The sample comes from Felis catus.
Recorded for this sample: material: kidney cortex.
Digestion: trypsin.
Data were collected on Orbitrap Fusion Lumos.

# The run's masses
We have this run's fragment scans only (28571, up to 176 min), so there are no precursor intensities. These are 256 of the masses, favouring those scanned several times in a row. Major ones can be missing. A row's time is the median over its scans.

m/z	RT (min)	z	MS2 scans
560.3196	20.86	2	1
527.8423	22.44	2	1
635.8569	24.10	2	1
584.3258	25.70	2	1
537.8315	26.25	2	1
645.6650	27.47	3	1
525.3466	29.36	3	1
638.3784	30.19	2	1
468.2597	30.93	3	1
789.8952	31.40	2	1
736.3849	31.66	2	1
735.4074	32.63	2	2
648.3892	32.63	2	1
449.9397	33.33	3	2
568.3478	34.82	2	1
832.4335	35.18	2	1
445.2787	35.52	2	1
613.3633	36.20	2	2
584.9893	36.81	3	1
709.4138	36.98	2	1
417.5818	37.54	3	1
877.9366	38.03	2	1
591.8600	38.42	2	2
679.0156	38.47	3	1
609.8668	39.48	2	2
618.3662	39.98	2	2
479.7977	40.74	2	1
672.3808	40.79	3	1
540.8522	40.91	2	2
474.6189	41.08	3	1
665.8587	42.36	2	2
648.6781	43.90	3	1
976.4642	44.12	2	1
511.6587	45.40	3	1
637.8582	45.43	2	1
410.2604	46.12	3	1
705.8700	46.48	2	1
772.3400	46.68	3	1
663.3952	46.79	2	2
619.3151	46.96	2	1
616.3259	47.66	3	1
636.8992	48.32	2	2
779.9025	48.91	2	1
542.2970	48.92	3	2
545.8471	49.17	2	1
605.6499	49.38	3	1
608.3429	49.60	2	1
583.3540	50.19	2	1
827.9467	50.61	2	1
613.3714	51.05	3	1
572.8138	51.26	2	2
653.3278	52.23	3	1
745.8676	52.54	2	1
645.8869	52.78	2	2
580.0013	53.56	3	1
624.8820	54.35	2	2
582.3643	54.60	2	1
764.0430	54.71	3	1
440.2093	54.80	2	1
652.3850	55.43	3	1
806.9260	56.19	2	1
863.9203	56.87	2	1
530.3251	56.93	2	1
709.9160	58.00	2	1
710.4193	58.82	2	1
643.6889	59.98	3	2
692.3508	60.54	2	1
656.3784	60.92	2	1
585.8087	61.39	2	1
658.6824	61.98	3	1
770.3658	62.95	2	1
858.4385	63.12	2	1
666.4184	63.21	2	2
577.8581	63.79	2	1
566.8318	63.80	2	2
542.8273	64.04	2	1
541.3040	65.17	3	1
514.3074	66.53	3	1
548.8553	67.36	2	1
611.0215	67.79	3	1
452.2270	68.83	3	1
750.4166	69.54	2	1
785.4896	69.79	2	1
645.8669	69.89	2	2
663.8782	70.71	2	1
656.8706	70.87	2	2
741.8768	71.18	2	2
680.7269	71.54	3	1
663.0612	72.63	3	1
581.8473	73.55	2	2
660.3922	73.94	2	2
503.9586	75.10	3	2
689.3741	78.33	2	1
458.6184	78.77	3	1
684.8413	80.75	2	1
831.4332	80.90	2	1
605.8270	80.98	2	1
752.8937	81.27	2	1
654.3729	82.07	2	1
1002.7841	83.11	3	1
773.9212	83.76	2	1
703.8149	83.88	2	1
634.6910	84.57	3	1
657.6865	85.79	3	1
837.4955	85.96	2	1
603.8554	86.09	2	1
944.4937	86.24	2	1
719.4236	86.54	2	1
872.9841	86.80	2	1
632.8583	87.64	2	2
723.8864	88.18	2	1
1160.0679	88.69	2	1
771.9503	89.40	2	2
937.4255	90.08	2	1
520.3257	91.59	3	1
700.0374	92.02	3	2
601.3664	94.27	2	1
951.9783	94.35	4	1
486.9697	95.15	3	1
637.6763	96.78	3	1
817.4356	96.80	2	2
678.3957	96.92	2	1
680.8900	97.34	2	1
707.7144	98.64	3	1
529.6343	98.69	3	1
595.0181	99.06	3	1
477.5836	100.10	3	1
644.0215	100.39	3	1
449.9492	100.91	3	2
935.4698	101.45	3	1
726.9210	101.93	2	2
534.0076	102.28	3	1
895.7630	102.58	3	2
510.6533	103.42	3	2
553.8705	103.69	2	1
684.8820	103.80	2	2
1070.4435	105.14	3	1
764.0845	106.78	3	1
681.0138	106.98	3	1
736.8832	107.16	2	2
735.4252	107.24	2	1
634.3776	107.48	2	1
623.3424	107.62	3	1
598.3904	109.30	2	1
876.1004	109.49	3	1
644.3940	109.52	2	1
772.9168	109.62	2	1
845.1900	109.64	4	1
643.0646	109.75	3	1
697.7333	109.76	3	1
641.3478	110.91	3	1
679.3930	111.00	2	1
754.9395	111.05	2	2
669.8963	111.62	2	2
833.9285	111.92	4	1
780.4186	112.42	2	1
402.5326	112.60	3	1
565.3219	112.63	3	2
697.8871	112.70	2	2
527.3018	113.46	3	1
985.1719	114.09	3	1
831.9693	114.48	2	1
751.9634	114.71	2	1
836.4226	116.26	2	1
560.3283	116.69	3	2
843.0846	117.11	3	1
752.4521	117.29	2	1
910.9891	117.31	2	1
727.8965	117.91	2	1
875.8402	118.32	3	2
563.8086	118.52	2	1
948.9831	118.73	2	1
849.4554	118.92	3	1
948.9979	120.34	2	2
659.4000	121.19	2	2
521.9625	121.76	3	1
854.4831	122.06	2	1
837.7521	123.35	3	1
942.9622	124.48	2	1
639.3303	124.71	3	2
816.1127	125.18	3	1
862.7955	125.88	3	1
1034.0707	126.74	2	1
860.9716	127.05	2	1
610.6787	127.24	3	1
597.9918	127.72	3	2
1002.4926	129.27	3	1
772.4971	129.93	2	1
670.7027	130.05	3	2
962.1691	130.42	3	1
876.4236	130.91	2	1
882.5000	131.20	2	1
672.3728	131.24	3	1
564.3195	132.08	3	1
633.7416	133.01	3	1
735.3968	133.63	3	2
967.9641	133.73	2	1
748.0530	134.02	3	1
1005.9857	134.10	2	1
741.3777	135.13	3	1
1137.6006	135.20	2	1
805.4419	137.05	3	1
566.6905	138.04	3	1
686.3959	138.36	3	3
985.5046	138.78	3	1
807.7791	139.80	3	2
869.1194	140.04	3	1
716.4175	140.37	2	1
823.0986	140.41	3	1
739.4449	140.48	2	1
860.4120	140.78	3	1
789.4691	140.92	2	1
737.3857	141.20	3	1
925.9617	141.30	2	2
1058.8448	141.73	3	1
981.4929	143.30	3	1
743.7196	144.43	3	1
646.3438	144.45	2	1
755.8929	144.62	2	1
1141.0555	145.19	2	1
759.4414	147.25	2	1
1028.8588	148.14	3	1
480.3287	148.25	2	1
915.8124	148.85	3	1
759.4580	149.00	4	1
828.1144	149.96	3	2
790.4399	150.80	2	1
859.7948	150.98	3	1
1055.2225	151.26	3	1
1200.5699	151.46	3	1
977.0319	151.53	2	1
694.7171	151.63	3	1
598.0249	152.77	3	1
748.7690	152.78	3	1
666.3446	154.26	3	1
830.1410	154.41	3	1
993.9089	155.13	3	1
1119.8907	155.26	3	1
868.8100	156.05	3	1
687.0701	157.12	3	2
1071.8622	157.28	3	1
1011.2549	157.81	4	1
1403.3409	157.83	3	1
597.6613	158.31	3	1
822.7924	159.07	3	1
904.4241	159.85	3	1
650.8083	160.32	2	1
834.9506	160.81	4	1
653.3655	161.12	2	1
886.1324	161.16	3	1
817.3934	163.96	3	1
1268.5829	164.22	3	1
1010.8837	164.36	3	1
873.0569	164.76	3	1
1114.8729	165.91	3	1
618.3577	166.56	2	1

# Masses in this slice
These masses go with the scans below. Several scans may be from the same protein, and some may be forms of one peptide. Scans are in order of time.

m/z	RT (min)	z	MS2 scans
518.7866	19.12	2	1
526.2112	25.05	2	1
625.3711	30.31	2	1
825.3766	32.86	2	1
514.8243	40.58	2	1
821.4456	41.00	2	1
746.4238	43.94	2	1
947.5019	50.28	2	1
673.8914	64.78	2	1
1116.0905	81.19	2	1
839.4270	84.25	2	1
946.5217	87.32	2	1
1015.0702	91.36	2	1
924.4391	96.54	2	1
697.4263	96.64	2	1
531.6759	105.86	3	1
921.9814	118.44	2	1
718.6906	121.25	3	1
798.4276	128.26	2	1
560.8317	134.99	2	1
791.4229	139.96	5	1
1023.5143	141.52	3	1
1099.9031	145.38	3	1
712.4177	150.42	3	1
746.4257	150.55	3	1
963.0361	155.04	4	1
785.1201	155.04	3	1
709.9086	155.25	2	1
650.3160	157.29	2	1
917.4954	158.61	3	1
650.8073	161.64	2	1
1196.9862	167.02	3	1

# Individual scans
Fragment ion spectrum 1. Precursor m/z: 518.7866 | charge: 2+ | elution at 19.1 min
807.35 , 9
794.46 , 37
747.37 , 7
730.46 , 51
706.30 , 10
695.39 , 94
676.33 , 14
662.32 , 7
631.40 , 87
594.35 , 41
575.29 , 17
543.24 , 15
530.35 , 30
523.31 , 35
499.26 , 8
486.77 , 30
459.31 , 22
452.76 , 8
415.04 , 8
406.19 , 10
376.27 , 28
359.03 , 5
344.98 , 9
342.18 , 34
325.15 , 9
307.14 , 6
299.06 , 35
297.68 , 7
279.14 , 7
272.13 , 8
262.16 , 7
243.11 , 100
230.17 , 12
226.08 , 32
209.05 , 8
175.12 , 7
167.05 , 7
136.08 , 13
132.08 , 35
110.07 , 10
Peak annotations: y1 = 376.27, y2 = 523.31, y3 = 594.35, y4 = 695.39, y5 = 794.46, b2 = 243.11, b3 = 342.18, y2-CH4SO = 459.31, y3-CH4SO = 530.35, y4-CH4SO = 631.40, y5-CH4SO = 730.46, y6-H2O^2+ = 452.76, b2-NH3 = 226.08, b3-NH3 = 325.15, tag ion = 230.17
Best candidate: NQVTAM[Oxidation]K[TMT6plex] (0.99)
Protein: Dihydrolipoyl dehydrogenase (DLD, A0ABI7X6D9)

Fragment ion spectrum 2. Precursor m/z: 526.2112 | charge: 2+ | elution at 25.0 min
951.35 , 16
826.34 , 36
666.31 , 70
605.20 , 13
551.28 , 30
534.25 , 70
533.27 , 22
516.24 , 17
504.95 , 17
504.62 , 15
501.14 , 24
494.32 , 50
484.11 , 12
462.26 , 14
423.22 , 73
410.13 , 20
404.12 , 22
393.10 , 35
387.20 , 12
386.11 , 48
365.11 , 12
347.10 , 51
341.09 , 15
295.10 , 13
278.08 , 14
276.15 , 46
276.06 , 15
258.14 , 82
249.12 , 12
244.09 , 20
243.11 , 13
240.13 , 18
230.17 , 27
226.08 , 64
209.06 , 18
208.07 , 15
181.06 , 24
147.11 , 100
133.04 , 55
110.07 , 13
Peak annotations: no ion series assigned
Best candidate: no reliable match

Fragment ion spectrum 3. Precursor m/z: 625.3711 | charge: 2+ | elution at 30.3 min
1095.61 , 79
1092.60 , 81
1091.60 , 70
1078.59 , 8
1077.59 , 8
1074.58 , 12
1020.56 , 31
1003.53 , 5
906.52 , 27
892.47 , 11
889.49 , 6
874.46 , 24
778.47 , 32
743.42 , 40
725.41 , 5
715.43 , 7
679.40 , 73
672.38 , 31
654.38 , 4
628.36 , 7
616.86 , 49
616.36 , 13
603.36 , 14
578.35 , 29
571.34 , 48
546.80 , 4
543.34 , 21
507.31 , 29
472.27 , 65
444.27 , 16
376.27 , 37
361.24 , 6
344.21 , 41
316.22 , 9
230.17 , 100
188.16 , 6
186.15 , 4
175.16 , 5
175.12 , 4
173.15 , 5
Peak annotations: y1 = 376.27, y2 = 507.31, y3 = 578.35, y4 = 679.40, y5 = 778.47, y6 = 906.52, b1 = 344.21, b2 = 472.27, b3 = 571.34, b4 = 672.38, b5 = 743.42, b6 = 874.46, y6-NH3 = 889.49, b4-H2O = 654.38, b5-H2O = 725.41, a1 = 316.22, a2 = 444.27, a3 = 543.34, a5 = 715.43, prec-H2O^2+ = 616.36, prec-NH3^2+ = 616.86, tag ion = 230.17
Best candidate: [TMT6plex]-NQVTAMK[TMT6plex] (0.99)
Protein: Dihydrolipoyl dehydrogenase (DLD, A0ABI7X6D9)

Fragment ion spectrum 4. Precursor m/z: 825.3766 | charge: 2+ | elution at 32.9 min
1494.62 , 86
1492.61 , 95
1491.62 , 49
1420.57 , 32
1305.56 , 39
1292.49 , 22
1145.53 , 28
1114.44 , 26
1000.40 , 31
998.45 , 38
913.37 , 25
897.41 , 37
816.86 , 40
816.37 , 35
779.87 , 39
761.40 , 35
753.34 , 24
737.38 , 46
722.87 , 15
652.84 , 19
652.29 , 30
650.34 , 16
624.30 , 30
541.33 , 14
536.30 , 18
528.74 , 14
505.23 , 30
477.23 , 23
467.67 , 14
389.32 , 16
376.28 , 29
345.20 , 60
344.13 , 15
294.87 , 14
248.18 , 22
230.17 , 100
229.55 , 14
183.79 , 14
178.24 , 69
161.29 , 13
Peak annotations: y1 = 376.28, y2 = 536.30, y3 = 650.34, y4 = 737.38, y5 = 897.41, y6 = 998.45, y7 = 1145.53, y8 = 1305.56, b1 = 345.20, b2 = 505.23, b3 = 652.29, b4 = 753.34, b5 = 913.37, b6 = 1000.40, b7 = 1114.44, a2 = 477.23, a3 = 624.30, prec-H2O^2+ = 816.37, prec-NH3^2+ = 816.86, tag ion = 230.17
Best candidate: [TMT6plex]-DC[Carbamidomethyl]FTC[Carbamidomethyl]SNC[Carbamidomethyl]K[TMT6plex] (0.99)
Protein: LIM zinc-binding domain-containing protein (FHL1, A0ABI7WN21)

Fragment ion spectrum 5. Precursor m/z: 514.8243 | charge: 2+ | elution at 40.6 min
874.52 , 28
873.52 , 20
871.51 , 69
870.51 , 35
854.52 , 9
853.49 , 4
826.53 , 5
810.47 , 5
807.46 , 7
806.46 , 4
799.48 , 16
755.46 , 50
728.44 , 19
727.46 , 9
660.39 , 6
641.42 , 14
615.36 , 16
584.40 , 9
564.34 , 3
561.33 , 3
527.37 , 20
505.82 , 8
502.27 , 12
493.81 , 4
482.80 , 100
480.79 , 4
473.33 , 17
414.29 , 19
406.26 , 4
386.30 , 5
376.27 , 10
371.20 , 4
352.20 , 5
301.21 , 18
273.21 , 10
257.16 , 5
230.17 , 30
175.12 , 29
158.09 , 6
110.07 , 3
Peak annotations: y1 = 175.12, y5 = 502.27, y6 = 615.36, y7 = 728.44, b1 = 301.21, b2 = 414.29, b3 = 527.37, b4 = 584.40, b5 = 641.42, b6 = 755.46, b7 = 854.52, y1-NH3 = 158.09, y2-NH3 = 257.16, y3-NH3 = 371.20, a1 = 273.21, a2 = 386.30, a6 = 727.46, a7 = 826.53, prec-H2O^2+ = 505.82, tag ion = 230.17
Best candidate: [TMT6plex]-ALLGGNVR (0.99)
Protein: long-chain-fatty-acid--CoA ligase (ACSL4, A0ABI7XFM0)

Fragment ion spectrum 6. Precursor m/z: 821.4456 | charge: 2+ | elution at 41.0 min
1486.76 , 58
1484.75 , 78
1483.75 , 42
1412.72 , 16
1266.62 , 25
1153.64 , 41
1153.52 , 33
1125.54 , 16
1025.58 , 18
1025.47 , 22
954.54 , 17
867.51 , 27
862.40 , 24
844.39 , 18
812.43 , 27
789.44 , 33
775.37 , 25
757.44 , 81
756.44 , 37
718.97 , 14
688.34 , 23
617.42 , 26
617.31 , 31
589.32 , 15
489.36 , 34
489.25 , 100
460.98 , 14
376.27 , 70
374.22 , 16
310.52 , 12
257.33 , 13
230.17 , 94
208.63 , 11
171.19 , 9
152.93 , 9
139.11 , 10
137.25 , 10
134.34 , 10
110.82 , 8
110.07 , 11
Peak annotations: y1 = 376.27, y2 = 489.36, y3 = 617.42, y5 = 867.51, y6 = 954.54, y7 = 1025.58, y9 = 1153.64, b2 = 374.22, b3 = 489.25, b5 = 617.31, b6 = 688.34, b7 = 775.37, b8 = 862.40, b9 = 1025.47, b10 = 1153.52, b11 = 1266.62, b8-H2O = 844.39, a5 = 589.32, prec-H2O^2+ = 812.43, tag ion = 230.17
Best candidate: [TMT6plex]-GSDGAASSYQLK[TMT6plex] (0.99)
Protein: Dynactin subunit 1 (DCTN1, A0ABI7YC85)

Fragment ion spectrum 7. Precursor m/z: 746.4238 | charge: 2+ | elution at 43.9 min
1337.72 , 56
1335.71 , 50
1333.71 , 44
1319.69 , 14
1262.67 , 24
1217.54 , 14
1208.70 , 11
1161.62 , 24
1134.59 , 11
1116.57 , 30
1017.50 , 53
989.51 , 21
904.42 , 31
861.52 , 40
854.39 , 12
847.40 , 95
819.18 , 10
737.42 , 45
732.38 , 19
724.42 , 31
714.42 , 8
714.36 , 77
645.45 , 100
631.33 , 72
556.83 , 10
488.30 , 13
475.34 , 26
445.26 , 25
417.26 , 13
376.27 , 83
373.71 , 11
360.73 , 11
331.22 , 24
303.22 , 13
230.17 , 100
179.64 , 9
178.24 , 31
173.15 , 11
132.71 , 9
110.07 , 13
Peak annotations: y1 = 376.27, y2 = 475.34, y4 = 645.45, y6 = 861.52, y9 = 1161.62, b1 = 331.22, b2 = 445.26, b4 = 631.33, b5 = 732.38, b6 = 847.40, b7 = 904.42, b8 = 1017.50, b9 = 1116.57, b5-H2O = 714.36, a1 = 303.22, a2 = 417.26, a3 = 488.30, a8 = 989.51, prec-H2O^2+ = 737.42, tag ion = 230.17
Best candidate: [TMT6plex]-TNADTDGLVK[TMT6plex] (0.99)
Protein: Dihydrolipoyl dehydrogenase (DLD, A0ABI7X6D9)

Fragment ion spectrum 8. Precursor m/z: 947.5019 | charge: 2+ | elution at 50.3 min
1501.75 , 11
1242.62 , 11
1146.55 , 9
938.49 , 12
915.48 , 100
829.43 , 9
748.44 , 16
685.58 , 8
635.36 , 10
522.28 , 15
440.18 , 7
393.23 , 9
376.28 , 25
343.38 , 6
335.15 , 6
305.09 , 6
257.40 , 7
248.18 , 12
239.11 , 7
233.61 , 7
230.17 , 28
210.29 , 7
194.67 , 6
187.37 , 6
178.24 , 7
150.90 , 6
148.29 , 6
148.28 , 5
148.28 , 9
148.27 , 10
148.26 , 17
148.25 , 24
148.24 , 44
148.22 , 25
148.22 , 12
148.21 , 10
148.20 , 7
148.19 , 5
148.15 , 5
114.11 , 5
Peak annotations: y1 = 376.28, y6 = 829.43, y9 = 1146.55, y12 = 1501.75, b1 = 393.23, b2 = 522.28, b3 = 635.36, b4 = 748.44, y10-NH3 = 1242.62, prec-H2O^2+ = 938.49, tag ion = 230.17
Best candidate: [TMT6plex]-YELISETGGSHDK[TMT6plex] (0.99)
Protein: Interleukin enhancer binding factor 3 (ILF3, A0ABI7Y6I6)

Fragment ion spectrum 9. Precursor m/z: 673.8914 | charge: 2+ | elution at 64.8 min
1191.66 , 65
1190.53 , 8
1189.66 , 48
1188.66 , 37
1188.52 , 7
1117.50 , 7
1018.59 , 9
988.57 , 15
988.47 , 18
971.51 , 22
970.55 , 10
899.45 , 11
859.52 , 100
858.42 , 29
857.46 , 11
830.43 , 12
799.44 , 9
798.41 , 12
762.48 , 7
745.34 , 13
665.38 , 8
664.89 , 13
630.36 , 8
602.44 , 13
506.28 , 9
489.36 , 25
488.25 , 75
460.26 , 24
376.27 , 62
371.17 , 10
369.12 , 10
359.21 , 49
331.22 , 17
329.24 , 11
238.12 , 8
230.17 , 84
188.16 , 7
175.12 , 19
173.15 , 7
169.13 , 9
Peak annotations: y1 = 376.27, y2 = 489.36, y3 = 602.44, y4 = 762.48, y5 = 859.52, y6 = 988.57, b1 = 359.21, b2 = 488.25, b4 = 745.34, b5 = 858.42, b6 = 971.51, y6-H2O = 970.55, a1 = 331.22, a2 = 460.26, a5 = 830.43, prec-NH3^2+ = 665.38, internal-PC[Carbamidomethyl]L = 371.17, tag ion = 230.17
Best candidate: [TMT6plex]-EEPC[Carbamidomethyl]LLK[TMT6plex] (0.99)
Protein: Calponin-homology (CH) domain-containing protein (FLNA, A0ABI7VSR4)

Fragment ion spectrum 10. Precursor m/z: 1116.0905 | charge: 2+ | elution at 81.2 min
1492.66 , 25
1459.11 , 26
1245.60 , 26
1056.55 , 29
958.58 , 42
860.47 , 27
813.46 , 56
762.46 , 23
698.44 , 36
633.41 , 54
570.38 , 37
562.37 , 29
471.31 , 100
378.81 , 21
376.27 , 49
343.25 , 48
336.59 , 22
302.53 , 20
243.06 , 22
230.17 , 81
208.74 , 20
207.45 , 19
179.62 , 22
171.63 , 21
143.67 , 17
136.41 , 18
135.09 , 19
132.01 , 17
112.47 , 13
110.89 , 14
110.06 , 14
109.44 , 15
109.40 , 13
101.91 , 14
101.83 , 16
Peak annotations: y1 = 376.27, y3 = 562.37, y4 = 633.41, y5 = 762.46, y7 = 958.58, b1 = 343.25, b2 = 471.31, b3 = 570.38, b4 = 698.44, b5 = 813.46, b7 = 1056.55, tag ion = 230.17
Best candidate: [TMT6plex]-IQVQDNEGC[Carbamidomethyl]PVEASVK[TMT6plex] (0.99)
Protein: Calponin-homology (CH) domain-containing protein (FLNA, A0ABI7VSR4)

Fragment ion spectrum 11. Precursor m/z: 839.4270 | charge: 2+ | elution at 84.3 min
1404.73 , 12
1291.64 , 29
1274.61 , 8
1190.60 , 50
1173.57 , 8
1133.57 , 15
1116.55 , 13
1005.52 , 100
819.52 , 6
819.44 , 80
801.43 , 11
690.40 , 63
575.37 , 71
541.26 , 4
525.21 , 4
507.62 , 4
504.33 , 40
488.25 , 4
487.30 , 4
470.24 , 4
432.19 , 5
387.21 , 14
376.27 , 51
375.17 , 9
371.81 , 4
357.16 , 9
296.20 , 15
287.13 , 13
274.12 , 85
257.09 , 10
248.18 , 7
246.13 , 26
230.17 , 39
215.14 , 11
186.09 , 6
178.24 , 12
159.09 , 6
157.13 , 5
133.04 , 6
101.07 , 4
Peak annotations: y1 = 376.27, y2 = 504.33, y3 = 575.37, y4 = 690.40, y5 = 819.44, y6 = 1005.52, y7 = 1133.57, y8 = 1190.60, y9 = 1291.64, y10 = 1404.73, b2 = 274.12, b3 = 387.21, b4 = 488.25, y2-NH3 = 487.30, y5-H2O = 801.43, y7-NH3 = 1116.55, y8-NH3 = 1173.57, y9-NH3 = 1274.61, b4-H2O = 470.24, a2 = 246.13, internal-GQ = 186.09, internal-LT = 215.14, internal-TGQ = 287.13, internal-C[Carbamidomethyl]LT-H2O = 357.16, internal-C[Carbamidomethyl]LT = 375.17, internal-C[Carbamidomethyl]LTG = 432.19, Q immonium = 101.07, C(cam) immonium = 133.04, W immonium = 159.09, tag ion = 230.17
Best candidate: LC[Carbamidomethyl]LTGQWEDAQK[TMT6plex] (0.99)
Protein: 4-hydroxy-2-oxoglutarate aldolase 1 (HOGA1, A0ABI7Y8B5)

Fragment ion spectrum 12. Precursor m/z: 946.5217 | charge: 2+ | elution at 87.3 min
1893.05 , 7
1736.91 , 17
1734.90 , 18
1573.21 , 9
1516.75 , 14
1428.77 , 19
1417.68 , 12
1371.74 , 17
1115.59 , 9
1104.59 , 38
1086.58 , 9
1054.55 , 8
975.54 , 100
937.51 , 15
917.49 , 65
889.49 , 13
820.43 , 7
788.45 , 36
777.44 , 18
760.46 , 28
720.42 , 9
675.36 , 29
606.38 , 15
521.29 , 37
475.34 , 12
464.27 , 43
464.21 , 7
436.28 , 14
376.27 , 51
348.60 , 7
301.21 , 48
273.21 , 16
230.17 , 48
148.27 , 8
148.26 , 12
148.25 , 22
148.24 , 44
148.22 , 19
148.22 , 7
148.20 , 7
Peak annotations: y1 = 376.27, y2 = 475.34, y3 = 606.38, y4 = 720.42, y5 = 777.44, y7 = 975.54, y8 = 1104.59, y11 = 1371.74, y12 = 1428.77, b1 = 301.21, b2 = 464.27, b3 = 521.29, b5 = 675.36, b6 = 788.45, b7 = 917.49, b9 = 1115.59, b12 = 1417.68, b13 = 1516.75, y8-H2O = 1086.58, a1 = 273.21, a2 = 436.28, a6 = 760.46, a7 = 889.49, prec-H2O^2+ = 937.51, tag ion = 230.17
Best candidate: [TMT6plex]-AYGPGIEPTGNMVK[TMT6plex] (0.99)
Protein: Calponin-homology (CH) domain-containing protein (FLNA, A0ABI7VSR4)

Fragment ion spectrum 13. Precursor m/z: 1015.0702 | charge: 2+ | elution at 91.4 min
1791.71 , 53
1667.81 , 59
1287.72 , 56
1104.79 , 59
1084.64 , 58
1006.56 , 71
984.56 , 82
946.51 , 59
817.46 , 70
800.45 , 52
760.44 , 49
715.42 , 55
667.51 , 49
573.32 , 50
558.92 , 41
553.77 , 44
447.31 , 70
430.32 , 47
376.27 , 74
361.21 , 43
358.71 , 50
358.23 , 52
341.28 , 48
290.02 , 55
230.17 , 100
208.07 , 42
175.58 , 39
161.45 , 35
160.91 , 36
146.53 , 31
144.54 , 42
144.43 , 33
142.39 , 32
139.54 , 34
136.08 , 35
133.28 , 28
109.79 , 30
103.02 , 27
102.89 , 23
Peak annotations: y1 = 376.27, y2 = 447.31, y5 = 760.44, y6 = 817.46, y7 = 946.51, b2 = 358.23, b5 = 573.32, b8 = 800.45, b10 = 984.56, prec-NH3^2+ = 1006.56, tag ion = 230.17
Best candidate: [TMT6plex]-GAGTGGLGLAVEGPSEAK[TMT6plex] (0.99)
Protein: Calponin-homology (CH) domain-containing protein (FLNA, A0ABI7VSR4)

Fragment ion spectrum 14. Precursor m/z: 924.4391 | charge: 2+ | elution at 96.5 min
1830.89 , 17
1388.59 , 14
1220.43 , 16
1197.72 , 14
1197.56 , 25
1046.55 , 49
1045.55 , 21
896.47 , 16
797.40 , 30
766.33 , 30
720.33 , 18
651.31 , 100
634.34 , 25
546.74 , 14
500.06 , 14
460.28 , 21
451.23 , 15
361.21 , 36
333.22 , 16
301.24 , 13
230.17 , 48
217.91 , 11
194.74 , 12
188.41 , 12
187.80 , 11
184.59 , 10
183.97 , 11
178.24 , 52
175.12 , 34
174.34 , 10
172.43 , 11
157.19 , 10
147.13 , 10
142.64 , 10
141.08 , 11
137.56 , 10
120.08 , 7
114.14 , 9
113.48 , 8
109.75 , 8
Peak annotations: y1 = 175.12, y3 = 451.23, y5 = 651.31, y6 = 766.33, y12 = 1388.59, b1 = 361.21, b2 = 460.28, b4 = 634.34, b5 = 797.40, b6 = 896.47, b9 = 1197.56, a1 = 333.22, F immonium = 120.08, tag ion = 230.17
Best candidate: [TMT6plex]-MVSSYVGEN[Deamidated]AEFER (0.99)
Protein: Succinyl-CoA:3-ketoacid-coenzyme A transferase (OXCT1, A0ABI7Z214)

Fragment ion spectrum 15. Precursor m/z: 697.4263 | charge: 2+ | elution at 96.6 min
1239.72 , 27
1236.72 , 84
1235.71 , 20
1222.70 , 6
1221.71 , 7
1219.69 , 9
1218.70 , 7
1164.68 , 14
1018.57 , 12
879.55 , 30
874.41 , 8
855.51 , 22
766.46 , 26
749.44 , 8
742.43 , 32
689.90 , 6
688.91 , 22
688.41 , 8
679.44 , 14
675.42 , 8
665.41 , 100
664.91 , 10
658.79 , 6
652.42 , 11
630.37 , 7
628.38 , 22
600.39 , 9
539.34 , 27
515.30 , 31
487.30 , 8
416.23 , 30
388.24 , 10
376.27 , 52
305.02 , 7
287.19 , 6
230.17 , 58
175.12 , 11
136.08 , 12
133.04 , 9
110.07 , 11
Peak annotations: y1 = 376.27, y2 = 539.34, y3 = 652.42, y4 = 766.46, y5 = 879.55, b1 = 287.19, b2 = 416.23, b3 = 515.30, b4 = 628.38, b5 = 742.43, b6 = 855.51, b7 = 1018.57, y4-NH3 = 749.44, a2 = 388.24, a3 = 487.30, a4 = 600.39, prec-H2O^2+ = 688.41, prec-NH3^2+ = 688.91, Y immonium = 136.08, tag ion = 230.17
Best candidate: [TMT6plex]-GEVLNLYK[TMT6plex] (0.99)
Protein: Complex 1 LYR protein domain-containing protein (ETFRF1, A0ABI7XVA7)

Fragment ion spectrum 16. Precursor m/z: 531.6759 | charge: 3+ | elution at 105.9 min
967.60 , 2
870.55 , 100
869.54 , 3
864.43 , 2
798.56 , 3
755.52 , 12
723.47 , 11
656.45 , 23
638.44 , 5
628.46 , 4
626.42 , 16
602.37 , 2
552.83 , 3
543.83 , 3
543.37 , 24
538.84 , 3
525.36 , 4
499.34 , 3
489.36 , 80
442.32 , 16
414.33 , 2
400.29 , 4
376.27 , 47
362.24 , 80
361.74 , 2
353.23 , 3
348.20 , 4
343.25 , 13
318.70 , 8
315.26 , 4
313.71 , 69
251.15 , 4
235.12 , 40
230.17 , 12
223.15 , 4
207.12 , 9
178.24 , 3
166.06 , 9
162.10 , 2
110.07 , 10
Peak annotations: y1 = 376.27, y2 = 489.36, y3 = 626.42, y3^2+ = 313.71, y4 = 723.47, y4^2+ = 362.24, b1 = 343.25, b2 = 442.32, b3 = 543.37, b4 = 656.45, b5 = 755.52, b6 = 870.55, b7 = 967.60, b8^2+ = 552.83, b3-H2O = 525.36, b4-H2O = 638.44, b8-H2O^2+ = 543.83, a1 = 315.26, a2 = 414.33, a4 = 628.46, internal-PH-CO = 207.12, internal-HI-CO = 223.15, internal-PH = 235.12, internal-HI = 251.15, internal-PHI = 348.20, H immonium = 110.07, tag ion = 230.17
Best candidate: [TMT6plex]-LVTIVDPHIK[TMT6plex] (0.99)
Protein: Glucosidase II alpha subunit (GANAB, A0ABI8ARR4)

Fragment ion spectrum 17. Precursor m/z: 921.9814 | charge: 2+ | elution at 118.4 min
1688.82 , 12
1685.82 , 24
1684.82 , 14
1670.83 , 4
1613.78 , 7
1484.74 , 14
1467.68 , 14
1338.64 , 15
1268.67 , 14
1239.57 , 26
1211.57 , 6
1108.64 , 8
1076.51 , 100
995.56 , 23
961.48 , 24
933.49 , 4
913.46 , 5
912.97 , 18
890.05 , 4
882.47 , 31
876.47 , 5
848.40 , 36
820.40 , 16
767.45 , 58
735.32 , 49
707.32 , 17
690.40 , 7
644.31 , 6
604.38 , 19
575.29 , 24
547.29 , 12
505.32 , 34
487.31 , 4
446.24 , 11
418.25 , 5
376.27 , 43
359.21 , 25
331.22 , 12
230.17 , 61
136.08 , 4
Peak annotations: y1 = 376.27, y2 = 505.32, y3 = 604.38, y4 = 767.45, y5 = 882.47, y6 = 995.56, y7 = 1108.64, y8 = 1268.67, y10 = 1484.74, b1 = 359.21, b2 = 446.24, b3 = 575.29, b4 = 735.32, b5 = 848.40, b6 = 961.48, b7 = 1076.51, b8 = 1239.57, b9 = 1338.64, b10 = 1467.68, y2-H2O = 487.31, a1 = 331.22, a2 = 418.25, a3 = 547.29, a4 = 707.32, a5 = 820.40, a6 = 933.49, a8 = 1211.57, prec-H2O^2+ = 912.97, prec-NH3^2+ = 913.46, Y immonium = 136.08, tag ion = 230.17
Best candidate: [TMT6plex]-ESEC[Carbamidomethyl]IIDYVEK[TMT6plex] (0.99)
Protein: 10-formyltetrahydrofolate dehydrogenase (ALDH1L1, A0ABI7XFW3)

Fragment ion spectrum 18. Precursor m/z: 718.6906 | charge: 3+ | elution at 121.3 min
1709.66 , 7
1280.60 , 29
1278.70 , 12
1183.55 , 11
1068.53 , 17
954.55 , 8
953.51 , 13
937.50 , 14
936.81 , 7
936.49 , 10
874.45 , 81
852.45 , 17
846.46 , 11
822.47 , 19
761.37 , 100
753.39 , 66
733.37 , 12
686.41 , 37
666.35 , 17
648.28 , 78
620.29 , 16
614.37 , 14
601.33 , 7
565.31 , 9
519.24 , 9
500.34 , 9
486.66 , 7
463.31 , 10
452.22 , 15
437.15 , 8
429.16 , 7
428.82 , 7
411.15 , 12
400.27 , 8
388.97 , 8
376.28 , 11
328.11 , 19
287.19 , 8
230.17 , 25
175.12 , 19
Peak annotations: y1 = 175.12, y3 = 452.22, y4 = 565.31, y5 = 666.35, y6 = 753.39, y7 = 852.45, y8 = 953.51, y9 = 1068.53, y10 = 1183.55, y11 = 1280.60, b2 = 519.24, b3 = 648.28, b4 = 761.37, b5 = 874.45, a3 = 620.29, a4 = 733.37, a5 = 846.46, internal-PDD = 328.11, internal-PDDT = 429.16, tag ion = 230.17
Best candidate: [TMT6plex]-EC[Carbamidomethyl]EILPDDTVSTLYNR (0.99)
Protein: 10-formyltetrahydrofolate dehydrogenase (ALDH1L1, A0ABI7XFW3)

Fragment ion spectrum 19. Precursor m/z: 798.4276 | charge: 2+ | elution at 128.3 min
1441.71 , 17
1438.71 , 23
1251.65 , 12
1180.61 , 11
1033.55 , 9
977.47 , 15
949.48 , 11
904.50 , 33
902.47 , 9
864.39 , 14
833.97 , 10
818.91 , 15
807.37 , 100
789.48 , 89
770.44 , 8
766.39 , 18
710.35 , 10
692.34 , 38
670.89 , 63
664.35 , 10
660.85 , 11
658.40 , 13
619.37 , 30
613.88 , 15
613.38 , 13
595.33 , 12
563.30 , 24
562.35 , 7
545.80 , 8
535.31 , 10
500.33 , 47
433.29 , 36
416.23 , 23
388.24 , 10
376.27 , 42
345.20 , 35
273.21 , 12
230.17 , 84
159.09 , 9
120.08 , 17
Peak annotations: y1 = 376.27, y2 = 433.29, y3 = 619.37, y5 = 789.48, y6 = 904.50, y7 = 1033.55, y8 = 1180.61, y9 = 1251.65, b1 = 345.20, b2 = 416.23, b3 = 563.30, b4 = 692.34, b5 = 807.37, b6 = 864.39, b7 = 977.47, a2 = 388.24, a3 = 535.31, a4 = 664.35, a7 = 949.48, F immonium = 120.08, W immonium = 159.09, tag ion = 230.17
Best candidate: [TMT6plex]-DAFEN[Deamidated]GLWGK[TMT6plex] (0.99)
Protein: 10-formyltetrahydrofolate dehydrogenase (ALDH1L1, A0ABI7XFW3)

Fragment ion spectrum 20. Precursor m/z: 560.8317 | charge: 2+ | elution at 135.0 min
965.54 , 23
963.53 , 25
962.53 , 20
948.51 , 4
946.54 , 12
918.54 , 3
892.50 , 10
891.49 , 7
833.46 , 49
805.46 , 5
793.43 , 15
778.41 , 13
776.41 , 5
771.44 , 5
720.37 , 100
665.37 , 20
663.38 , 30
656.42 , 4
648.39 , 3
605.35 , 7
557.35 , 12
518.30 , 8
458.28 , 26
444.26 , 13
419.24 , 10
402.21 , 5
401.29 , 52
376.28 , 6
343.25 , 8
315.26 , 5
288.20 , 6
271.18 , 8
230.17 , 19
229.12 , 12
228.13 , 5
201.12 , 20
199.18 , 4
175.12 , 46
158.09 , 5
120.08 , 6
Peak annotations: y1 = 175.12, y2 = 288.20, y3 = 401.29, y5 = 663.38, y6 = 778.41, b1 = 343.25, b2 = 458.28, b3 = 605.35, b4 = 720.37, b5 = 833.46, b6 = 946.54, y1-NH3 = 158.09, y2-NH3 = 271.18, a1 = 315.26, a5 = 805.46, a6 = 918.54, internal-DL-CO = 201.12, internal-DL = 229.12, F immonium = 120.08, tag ion = 230.17
Best candidate: [TMT6plex]-LDFDLIR (0.50); [TMT6plex]-IDFDIIR (0.50)
Protein: Calponin-homology (CH) domain-containing protein (FLNA, A0ABI7VSR4)

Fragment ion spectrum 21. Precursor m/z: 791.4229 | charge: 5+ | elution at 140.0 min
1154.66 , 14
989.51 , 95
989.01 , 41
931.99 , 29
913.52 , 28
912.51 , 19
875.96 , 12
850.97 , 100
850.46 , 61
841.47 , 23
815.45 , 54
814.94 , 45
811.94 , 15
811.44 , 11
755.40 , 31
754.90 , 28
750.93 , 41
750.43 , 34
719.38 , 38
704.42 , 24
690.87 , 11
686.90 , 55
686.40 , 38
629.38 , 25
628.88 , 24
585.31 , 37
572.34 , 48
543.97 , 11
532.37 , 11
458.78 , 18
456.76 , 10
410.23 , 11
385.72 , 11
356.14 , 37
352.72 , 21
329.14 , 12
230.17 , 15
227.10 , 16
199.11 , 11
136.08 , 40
Peak annotations: y2 = 532.37, y4 = 704.42, y4^2+ = 352.72, y5^2+ = 410.23, y10^2+ = 690.87, y11^2+ = 719.38, y12^2+ = 754.90, y13^2+ = 811.44, y14^2+ = 875.96, y16^2+ = 989.01, b4^2+ = 458.78, b6^2+ = 572.34, b7^2+ = 628.88, b8^2+ = 686.40, b9^2+ = 750.43, b10^2+ = 814.94, b11^2+ = 850.46, b12^2+ = 931.99, internal-PE-CO = 199.11, internal-PE = 227.10, internal-QEA = 329.14, internal-PEE = 356.14, Y immonium = 136.08, tag ion = 230.17, b7^2+ M+1 = 629.38, b8^2+ M+1 = 686.90, b9^2+ M+1 = 750.93, y12^2+ M+1 = 755.40, y13^2+ M+1 = 811.94, b10^2+ M+1 = 815.45, b11^2+ M+1 = 850.97, y16^2+ M+1 = 989.51
Best candidate: [TMT6plex]-K[TMT6plex]DVDVQIDQEAYLPEEIAGGVEIYN[Deamidated]GDRK[TMT6plex] selected as M+1 (0.90)
Protein: ATPase H+ transporting V1 subunit E1 (ATP6V1E1, A0ABI7Z0R8)

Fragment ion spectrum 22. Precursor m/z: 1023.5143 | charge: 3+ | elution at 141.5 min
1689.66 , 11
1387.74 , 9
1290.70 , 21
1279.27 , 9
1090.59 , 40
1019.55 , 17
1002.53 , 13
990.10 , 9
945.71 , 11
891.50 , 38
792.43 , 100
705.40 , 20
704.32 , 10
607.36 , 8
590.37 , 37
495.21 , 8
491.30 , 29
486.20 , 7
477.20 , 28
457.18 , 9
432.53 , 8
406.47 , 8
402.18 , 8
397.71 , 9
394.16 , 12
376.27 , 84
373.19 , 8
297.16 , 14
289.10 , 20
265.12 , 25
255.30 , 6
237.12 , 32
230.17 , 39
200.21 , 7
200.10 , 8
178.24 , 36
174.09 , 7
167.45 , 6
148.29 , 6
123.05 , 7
Peak annotations: y1 = 376.27, y2 = 491.30, y3 = 590.37, y4 = 705.40, y5 = 792.43, y6 = 891.50, y7 = 1019.55, y8 = 1090.59, y10 = 1290.70, b2 = 265.12, b3 = 394.16, b4 = 495.21, y7-NH3 = 1002.53, b4-H2O = 477.20, b6-H2O = 704.32, a2 = 237.12, internal-AQ = 200.10, internal-C[Carbamidomethyl]Q = 289.10, internal-VIC[Carbamidomethyl] = 373.19, internal-IC[Carbamidomethyl]Q = 402.18, tag ion = 230.17
Best candidate: TYETINPTDGSVIC[Carbamidomethyl]QVSLAQVSDVDK[TMT6plex] (0.90)
Protein: 10-formyltetrahydrofolate dehydrogenase (ALDH1L1, A0ABI7XFW3)

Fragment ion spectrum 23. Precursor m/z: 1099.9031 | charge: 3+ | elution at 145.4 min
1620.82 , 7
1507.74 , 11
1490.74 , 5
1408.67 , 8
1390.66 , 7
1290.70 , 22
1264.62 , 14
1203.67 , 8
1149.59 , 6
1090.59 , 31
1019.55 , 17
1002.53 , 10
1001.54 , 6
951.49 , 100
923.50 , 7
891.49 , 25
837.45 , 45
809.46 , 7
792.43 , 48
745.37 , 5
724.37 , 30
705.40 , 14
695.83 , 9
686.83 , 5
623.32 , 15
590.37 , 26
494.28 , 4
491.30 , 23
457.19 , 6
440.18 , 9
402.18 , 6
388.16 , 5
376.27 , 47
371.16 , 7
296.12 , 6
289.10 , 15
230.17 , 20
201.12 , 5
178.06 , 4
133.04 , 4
Compared with scan 22, this peptide measures about 229.17 Da heavier. Recurring here: scan 22's y2, y3, y4, y5, y6, y7, y8 and y10. Shifted by that mass: that scan's b2 to 494.28, b3 to 623.32, b4 to 724.37.
Peak annotations: y1 = 376.27, y2 = 491.30, y3 = 590.37, y4 = 705.40, y5 = 792.43, y6 = 891.49, y7 = 1019.55, y8 = 1090.59, y9 = 1203.67, y10 = 1290.70, b2 = 494.28, b3 = 623.32, b4 = 724.37, b5 = 837.45, b6 = 951.49, b8 = 1149.59, b9 = 1264.62, b11 = 1408.67, b12 = 1507.74, b13 = 1620.82, y7-H2O = 1001.54, y7-NH3 = 1002.53, b11-H2O = 1390.66, a5 = 809.46, a6 = 923.50, internal-SL = 201.12, internal-C[Carbamidomethyl]Q = 289.10, internal-PTDG = 371.16, internal-C[Carbamidomethyl]QV = 388.16, internal-IC[Carbamidomethyl]Q = 402.18, C(cam) immonium = 133.04, tag ion = 230.17
Best candidate: [TMT6plex]-TYETINPTDGSVIC[Carbamidomethyl]QVSLAQVSDVDK[TMT6plex] (0.99)
Protein: 10-formyltetrahydrofolate dehydrogenase (ALDH1L1, A0ABI7XFW3)

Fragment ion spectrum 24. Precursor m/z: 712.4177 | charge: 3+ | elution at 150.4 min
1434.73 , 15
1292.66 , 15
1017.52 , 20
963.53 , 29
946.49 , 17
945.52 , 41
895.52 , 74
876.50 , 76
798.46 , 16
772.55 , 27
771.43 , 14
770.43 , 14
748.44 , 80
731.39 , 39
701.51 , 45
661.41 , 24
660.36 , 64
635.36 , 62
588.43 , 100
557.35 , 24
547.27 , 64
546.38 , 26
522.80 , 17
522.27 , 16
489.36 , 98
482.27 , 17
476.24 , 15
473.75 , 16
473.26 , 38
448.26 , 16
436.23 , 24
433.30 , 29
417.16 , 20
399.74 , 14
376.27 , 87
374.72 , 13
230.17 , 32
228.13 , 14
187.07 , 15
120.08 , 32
Peak annotations: y1 = 376.27, y2 = 489.36, y3 = 588.43, y4 = 701.51, y5 = 772.55, b2 = 522.27, b3 = 635.36, b4 = 748.44, b5 = 876.50, b6 = 963.53, b9 = 1292.66, b11 = 1434.73, b6-H2O = 945.52, internal-DA = 187.07, internal-SVDD = 417.16, tag ion = 230.17
Best candidate: [TMT6plex]-YEILQSVDDAAIVIK[TMT6plex] (0.99)
Protein: Interleukin enhancer binding factor 3 (ILF3, A0ABI7Y6I6)

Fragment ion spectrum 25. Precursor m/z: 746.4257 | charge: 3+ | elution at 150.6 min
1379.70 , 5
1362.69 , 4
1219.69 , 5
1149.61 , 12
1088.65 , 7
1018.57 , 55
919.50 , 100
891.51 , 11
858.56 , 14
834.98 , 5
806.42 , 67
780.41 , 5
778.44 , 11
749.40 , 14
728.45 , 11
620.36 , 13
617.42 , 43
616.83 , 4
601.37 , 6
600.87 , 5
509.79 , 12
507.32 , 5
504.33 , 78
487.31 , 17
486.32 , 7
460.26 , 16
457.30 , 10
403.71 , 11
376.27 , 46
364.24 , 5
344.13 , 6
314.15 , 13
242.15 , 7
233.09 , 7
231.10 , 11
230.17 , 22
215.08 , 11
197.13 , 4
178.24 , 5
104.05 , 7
Peak annotations: y1 = 376.27, y2 = 504.33, y3 = 617.42, y5 = 858.56, y7 = 1088.65, y8 = 1219.69, b2 = 457.30, b3 = 620.36, b4 = 749.40, b5 = 806.42, b6 = 919.50, b7 = 1018.57, b8 = 1149.61, b10 = 1379.70, y2-H2O = 486.32, y2-NH3 = 487.31, y4-NH3 = 728.45, a6 = 891.51, internal-MT-H2O = 215.08, internal-TE = 231.10, internal-MT = 233.09, internal-LQ = 242.15, M immonium = 104.05, tag ion = 230.17
Best candidate: [TMT6plex]-NLYEGLVMTELQIQK[TMT6plex] (0.99)
Protein: GrpE protein homolog (GRPEL1, A0ABI7ZW97)

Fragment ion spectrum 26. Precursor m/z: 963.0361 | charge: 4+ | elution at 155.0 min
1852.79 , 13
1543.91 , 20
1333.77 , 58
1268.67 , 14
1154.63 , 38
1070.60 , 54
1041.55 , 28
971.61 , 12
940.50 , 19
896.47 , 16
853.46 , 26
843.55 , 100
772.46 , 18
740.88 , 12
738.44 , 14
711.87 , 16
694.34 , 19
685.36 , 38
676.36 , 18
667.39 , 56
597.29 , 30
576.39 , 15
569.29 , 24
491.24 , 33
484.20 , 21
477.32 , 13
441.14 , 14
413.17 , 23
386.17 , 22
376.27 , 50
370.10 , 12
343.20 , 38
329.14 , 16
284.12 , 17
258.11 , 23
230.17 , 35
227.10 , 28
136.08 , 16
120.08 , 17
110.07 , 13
Peak annotations: y1 = 376.27, y2 = 477.32, y3 = 576.39, y6 = 843.55, y7 = 971.61, y11 = 1333.77, y11^2+ = 667.39, y13 = 1543.91, y13^2+ = 772.46, y19^2+ = 1070.60, b4 = 738.44, b5 = 853.46, b6 = 940.50, b7 = 1041.55, b8 = 1154.63, b9 = 1268.67, internal-PE = 227.10, internal-GEA = 258.11, internal-PEG = 284.12, internal-TAGL = 343.20, internal-PEGE = 413.17, internal-PEGEA = 484.20, internal-PGAHQ = 491.24, internal-PEGEAL = 597.29, H immonium = 110.07, F immonium = 120.08, tag ion = 230.17
Best candidate: [TMT6plex]-LTFFN[Deamidated]STLNTAGLVPEGEALPIPGAHQPGIVTK[TMT6plex] (0.90)
Protein: 10-formyltetrahydrofolate dehydrogenase (ALDH1L1, A0ABI7XFW3)

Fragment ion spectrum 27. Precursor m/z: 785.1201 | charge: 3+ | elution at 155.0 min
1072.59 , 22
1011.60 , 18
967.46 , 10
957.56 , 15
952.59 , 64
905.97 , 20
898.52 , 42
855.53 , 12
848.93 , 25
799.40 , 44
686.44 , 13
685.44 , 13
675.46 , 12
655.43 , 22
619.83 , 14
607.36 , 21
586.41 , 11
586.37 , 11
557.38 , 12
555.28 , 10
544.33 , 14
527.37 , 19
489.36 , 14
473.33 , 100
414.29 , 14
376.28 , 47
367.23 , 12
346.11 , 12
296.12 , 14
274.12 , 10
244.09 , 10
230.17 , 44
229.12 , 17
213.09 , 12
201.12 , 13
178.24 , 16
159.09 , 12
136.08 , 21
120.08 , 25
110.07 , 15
Peak annotations: y5 = 586.37, y6 = 685.44, y8 = 855.53, y9 = 952.59, b2 = 414.29, b3 = 527.37, b4 = 655.43, b6 = 898.52, b7 = 1011.60, internal-PGLV = 367.23, tag ion = 230.17
Best candidate: [TMT6plex]-LALQQDLTSMAPGLVIQAVR (0.90)
Protein: Erlin (ERLIN2, A0ABI7ZYQ8)

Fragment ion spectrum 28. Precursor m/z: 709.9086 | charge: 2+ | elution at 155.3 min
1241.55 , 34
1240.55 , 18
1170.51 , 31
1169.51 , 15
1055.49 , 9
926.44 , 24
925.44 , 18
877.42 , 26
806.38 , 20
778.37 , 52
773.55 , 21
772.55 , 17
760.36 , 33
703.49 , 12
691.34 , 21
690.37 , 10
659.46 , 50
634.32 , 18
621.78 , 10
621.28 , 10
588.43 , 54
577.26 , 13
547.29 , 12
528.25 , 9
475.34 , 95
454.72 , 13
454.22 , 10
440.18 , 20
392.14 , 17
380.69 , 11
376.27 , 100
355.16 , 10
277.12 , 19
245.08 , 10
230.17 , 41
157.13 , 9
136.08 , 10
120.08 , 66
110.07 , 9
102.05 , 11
Peak annotations: no ion series assigned
Best candidate: unassigned
Seems to contain ions of: [TMT6plex]-SETSGSFEDALLAIVK[TMT6plex] (3+, m/z 709.07): y1 = 376.27, y2 = 475.34, b3 = 547.29, y3 = 588.43, b4 = 634.32, y4 = 659.46, b5 = 691.34, y5 = 772.55, b6 = 778.37, b7 = 925.44, b10 = 1240.55

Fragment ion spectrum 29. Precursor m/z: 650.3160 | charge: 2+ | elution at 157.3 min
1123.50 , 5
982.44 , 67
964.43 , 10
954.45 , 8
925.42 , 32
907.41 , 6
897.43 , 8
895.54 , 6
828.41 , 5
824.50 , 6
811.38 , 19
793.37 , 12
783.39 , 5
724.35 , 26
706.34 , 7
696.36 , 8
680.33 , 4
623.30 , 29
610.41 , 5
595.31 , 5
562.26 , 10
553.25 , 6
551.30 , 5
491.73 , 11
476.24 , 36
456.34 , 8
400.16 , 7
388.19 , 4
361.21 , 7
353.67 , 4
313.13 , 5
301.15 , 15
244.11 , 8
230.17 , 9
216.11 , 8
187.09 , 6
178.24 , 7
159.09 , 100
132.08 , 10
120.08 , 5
Peak annotations: b1 = 361.21, b2 = 476.24, b3 = 623.30, b4 = 724.35, b5 = 811.38, b6 = 925.42, b7 = 982.44, b4-H2O = 706.34, b5-H2O = 793.37, b6-H2O = 907.41, b7-H2O = 964.43, a3 = 595.31, a4 = 696.36, a5 = 783.39, a6 = 897.43, a7 = 954.45, internal-GW-CO = 216.11, internal-GW = 244.11, F immonium = 120.08, W immonium = 159.09, tag ion = 230.17
Best candidate: [TMT6plex]-MDFTSNGWL (0.99)
Protein: 4-hydroxy-2-oxoglutarate aldolase 1 (HOGA1, A0ABI7Y8B5)

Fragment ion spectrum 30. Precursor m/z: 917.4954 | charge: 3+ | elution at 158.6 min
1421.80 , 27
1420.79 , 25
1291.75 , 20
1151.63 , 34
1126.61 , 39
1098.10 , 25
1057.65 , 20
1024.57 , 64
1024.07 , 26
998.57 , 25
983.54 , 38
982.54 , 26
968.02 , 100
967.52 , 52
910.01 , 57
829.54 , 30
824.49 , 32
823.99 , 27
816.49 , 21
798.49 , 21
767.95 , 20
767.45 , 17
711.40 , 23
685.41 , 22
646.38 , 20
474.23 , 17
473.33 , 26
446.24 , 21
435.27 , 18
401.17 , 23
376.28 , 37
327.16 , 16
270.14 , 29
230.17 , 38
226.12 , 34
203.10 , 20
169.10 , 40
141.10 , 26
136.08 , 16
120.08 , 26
Peak annotations: no ion series assigned
Best candidate: none found

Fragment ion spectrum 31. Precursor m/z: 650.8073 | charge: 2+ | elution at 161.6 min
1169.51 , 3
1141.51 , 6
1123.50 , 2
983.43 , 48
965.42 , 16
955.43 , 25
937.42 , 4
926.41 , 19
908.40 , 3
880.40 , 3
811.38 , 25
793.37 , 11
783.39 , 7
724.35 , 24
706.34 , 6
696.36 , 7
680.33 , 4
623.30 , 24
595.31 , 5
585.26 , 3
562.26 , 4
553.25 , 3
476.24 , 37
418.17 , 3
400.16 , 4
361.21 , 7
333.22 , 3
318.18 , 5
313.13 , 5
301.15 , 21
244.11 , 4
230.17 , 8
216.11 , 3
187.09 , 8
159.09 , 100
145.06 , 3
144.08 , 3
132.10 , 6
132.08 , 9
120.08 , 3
Against scan 29, this peptide measures about 0.98 Da heavier. The peaks in common include that scan's b1, b2, b3, b4 and b5. Shifted by that mass: that scan's b6 to 926.41, b7 to 983.43.
Peak annotations: y1 = 132.10, y2 = 318.18, b1 = 361.21, b2 = 476.24, b3 = 623.30, b4 = 724.35, b5 = 811.38, b6 = 926.41, b7 = 983.43, b8 = 1169.51, b4-H2O = 706.34, b5-H2O = 793.37, b6-H2O = 908.40, b7-H2O = 965.42, a1 = 333.22, a3 = 595.31, a4 = 696.36, a5 = 783.39, a7 = 955.43, a8 = 1141.51, internal-GW-CO = 216.11, internal-GW = 244.11, F immonium = 120.08, W immonium = 159.09, tag ion = 230.17
Best candidate: [TMT6plex]-MDFTSN[Deamidated]GWL (0.99)
Protein: 4-hydroxy-2-oxoglutarate aldolase 1 (HOGA1, A0ABI7Y8B5)

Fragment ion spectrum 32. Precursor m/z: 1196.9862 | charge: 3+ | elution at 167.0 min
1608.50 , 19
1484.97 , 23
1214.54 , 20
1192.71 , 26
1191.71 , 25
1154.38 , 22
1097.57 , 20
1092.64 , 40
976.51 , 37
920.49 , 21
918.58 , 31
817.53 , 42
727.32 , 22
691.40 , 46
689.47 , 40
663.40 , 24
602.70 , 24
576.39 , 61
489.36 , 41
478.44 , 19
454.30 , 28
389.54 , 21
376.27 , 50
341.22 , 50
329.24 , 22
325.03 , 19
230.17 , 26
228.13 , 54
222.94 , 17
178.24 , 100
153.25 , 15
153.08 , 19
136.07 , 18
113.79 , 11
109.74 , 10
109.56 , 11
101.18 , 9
Peak annotations: y1 = 376.27, y2 = 489.36, y3 = 576.39, y4 = 689.47, y6 = 817.53, y7 = 918.58, y9 = 1092.64, y10 = 1191.71, b2 = 228.13, b3 = 341.22, b4 = 454.30, tag ion = 230.17, y10 M+1 = 1192.71
Best candidate: NILIATGSEVTPFPGITIDEDTIVSSTGALSLK[TMT6plex] (0.90)
Protein: Dihydrolipoyl dehydrogenase (DLD, A0ABI7X6D9)

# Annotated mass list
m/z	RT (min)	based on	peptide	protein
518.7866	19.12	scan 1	NQVTAM[Oxidation]K[TMT6plex]	DLD
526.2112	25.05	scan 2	unlabelled	-
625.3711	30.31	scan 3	[TMT6plex]-NQVTAMK[TMT6plex]	DLD
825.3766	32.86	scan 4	[TMT6plex]-DC[Carbamidomethyl]FTC[Carbamidomethyl]SNC[Carbamidomethyl]K[TMT6plex]	FHL1
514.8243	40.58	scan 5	[TMT6plex]-ALLGGNVR	ACSL4
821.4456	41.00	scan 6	[TMT6plex]-GSDGAASSYQLK[TMT6plex]	DCTN1
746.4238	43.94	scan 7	[TMT6plex]-TNADTDGLVK[TMT6plex]	DLD
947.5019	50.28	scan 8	[TMT6plex]-YELISETGGSHDK[TMT6plex]	ILF3
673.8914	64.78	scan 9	[TMT6plex]-EEPC[Carbamidomethyl]LLK[TMT6plex]	FLNA
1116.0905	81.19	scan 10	[TMT6plex]-IQVQDNEGC[Carbamidomethyl]PVEASVK[TMT6plex]	FLNA
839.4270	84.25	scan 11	LC[Carbamidomethyl]LTGQWEDAQK[TMT6plex]	HOGA1
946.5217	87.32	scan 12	[TMT6plex]-AYGPGIEPTGNMVK[TMT6plex]	FLNA
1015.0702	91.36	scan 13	[TMT6plex]-GAGTGGLGLAVEGPSEAK[TMT6plex]	FLNA
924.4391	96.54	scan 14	[TMT6plex]-MVSSYVGEN[Deamidated]AEFER	OXCT1
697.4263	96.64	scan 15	[TMT6plex]-GEVLNLYK[TMT6plex]	ETFRF1
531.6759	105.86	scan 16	[TMT6plex]-LVTIVDPHIK[TMT6plex]	GANAB
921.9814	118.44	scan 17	[TMT6plex]-ESEC[Carbamidomethyl]IIDYVEK[TMT6plex]	ALDH1L1
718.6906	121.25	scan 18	[TMT6plex]-EC[Carbamidomethyl]EILPDDTVSTLYNR	ALDH1L1
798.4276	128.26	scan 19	[TMT6plex]-DAFEN[Deamidated]GLWGK[TMT6plex]	ALDH1L1
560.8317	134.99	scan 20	[TMT6plex]-LDFDLIR (I or L uncertain)	FLNA
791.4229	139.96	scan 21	[TMT6plex]-K[TMT6plex]DVDVQIDQEAYLPEEIAGGVEIYN[Deamidated]GDRK[TMT6plex] selected as M+1	ATP6V1E1
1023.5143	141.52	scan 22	TYETINPTDGSVIC[Carbamidomethyl]QVSLAQVSDVDK[TMT6plex]	ALDH1L1
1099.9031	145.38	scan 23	[TMT6plex]-TYETINPTDGSVIC[Carbamidomethyl]QVSLAQVSDVDK[TMT6plex]	ALDH1L1
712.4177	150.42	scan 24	[TMT6plex]-YEILQSVDDAAIVIK[TMT6plex]	ILF3
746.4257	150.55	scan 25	[TMT6plex]-NLYEGLVMTELQIQK[TMT6plex]	GRPEL1
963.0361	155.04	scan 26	[TMT6plex]-LTFFN[Deamidated]STLNTAGLVPEGEALPIPGAHQPGIVTK[TMT6plex]	ALDH1L1
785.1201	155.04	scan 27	[TMT6plex]-LALQQDLTSMAPGLVIQAVR	ERLIN2
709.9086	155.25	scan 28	unlabelled	-
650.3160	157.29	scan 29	[TMT6plex]-MDFTSNGWL	HOGA1
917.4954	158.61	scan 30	unlabelled	-
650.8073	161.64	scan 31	[TMT6plex]-MDFTSN[Deamidated]GWL	HOGA1
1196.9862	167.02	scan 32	NILIATGSEVTPFPGITIDEDTIVSSTGALSLK[TMT6plex]	DLD

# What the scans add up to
- Scans 1, 3, 7 and 32: 3 peptides of Dihydrolipoyl dehydrogenase (DLD, A0ABI7X6D9). These scans cover residues 160-166, 178-210 and 431-440 of its 509 residues.
- Scans 8 and 24: 2 peptides of Interleukin enhancer binding factor 3 (ILF3, A0ABI7Y6I6). These scans cover residues 144-158 and 545-557 of its 706 residues.
- Scans 9, 10, 12, 13 and 20: 5 peptides of Calponin-homology (CH) domain-containing protein (FLNA, A0ABI7VSR4). These scans cover residues 286-299, 709-724, 822-828, 1382-1399 and 1994-2000 of its 2647 residues.
- Scans 11, 29 and 31: 2 peptides of 4-hydroxy-2-oxoglutarate aldolase 1 (HOGA1, A0ABI7Y8B5). These scans cover residues 93-104 and 156-164 of its 164 residues.
- Scans 17, 18, 19, 22, 23 and 26: 5 peptides of 10-formyltetrahydrofolate dehydrogenase (ALDH1L1, A0ABI7XFW3). These scans cover residues 151-166, 242-274, 401-411, 438-463 and 470-479 of its 902 residues.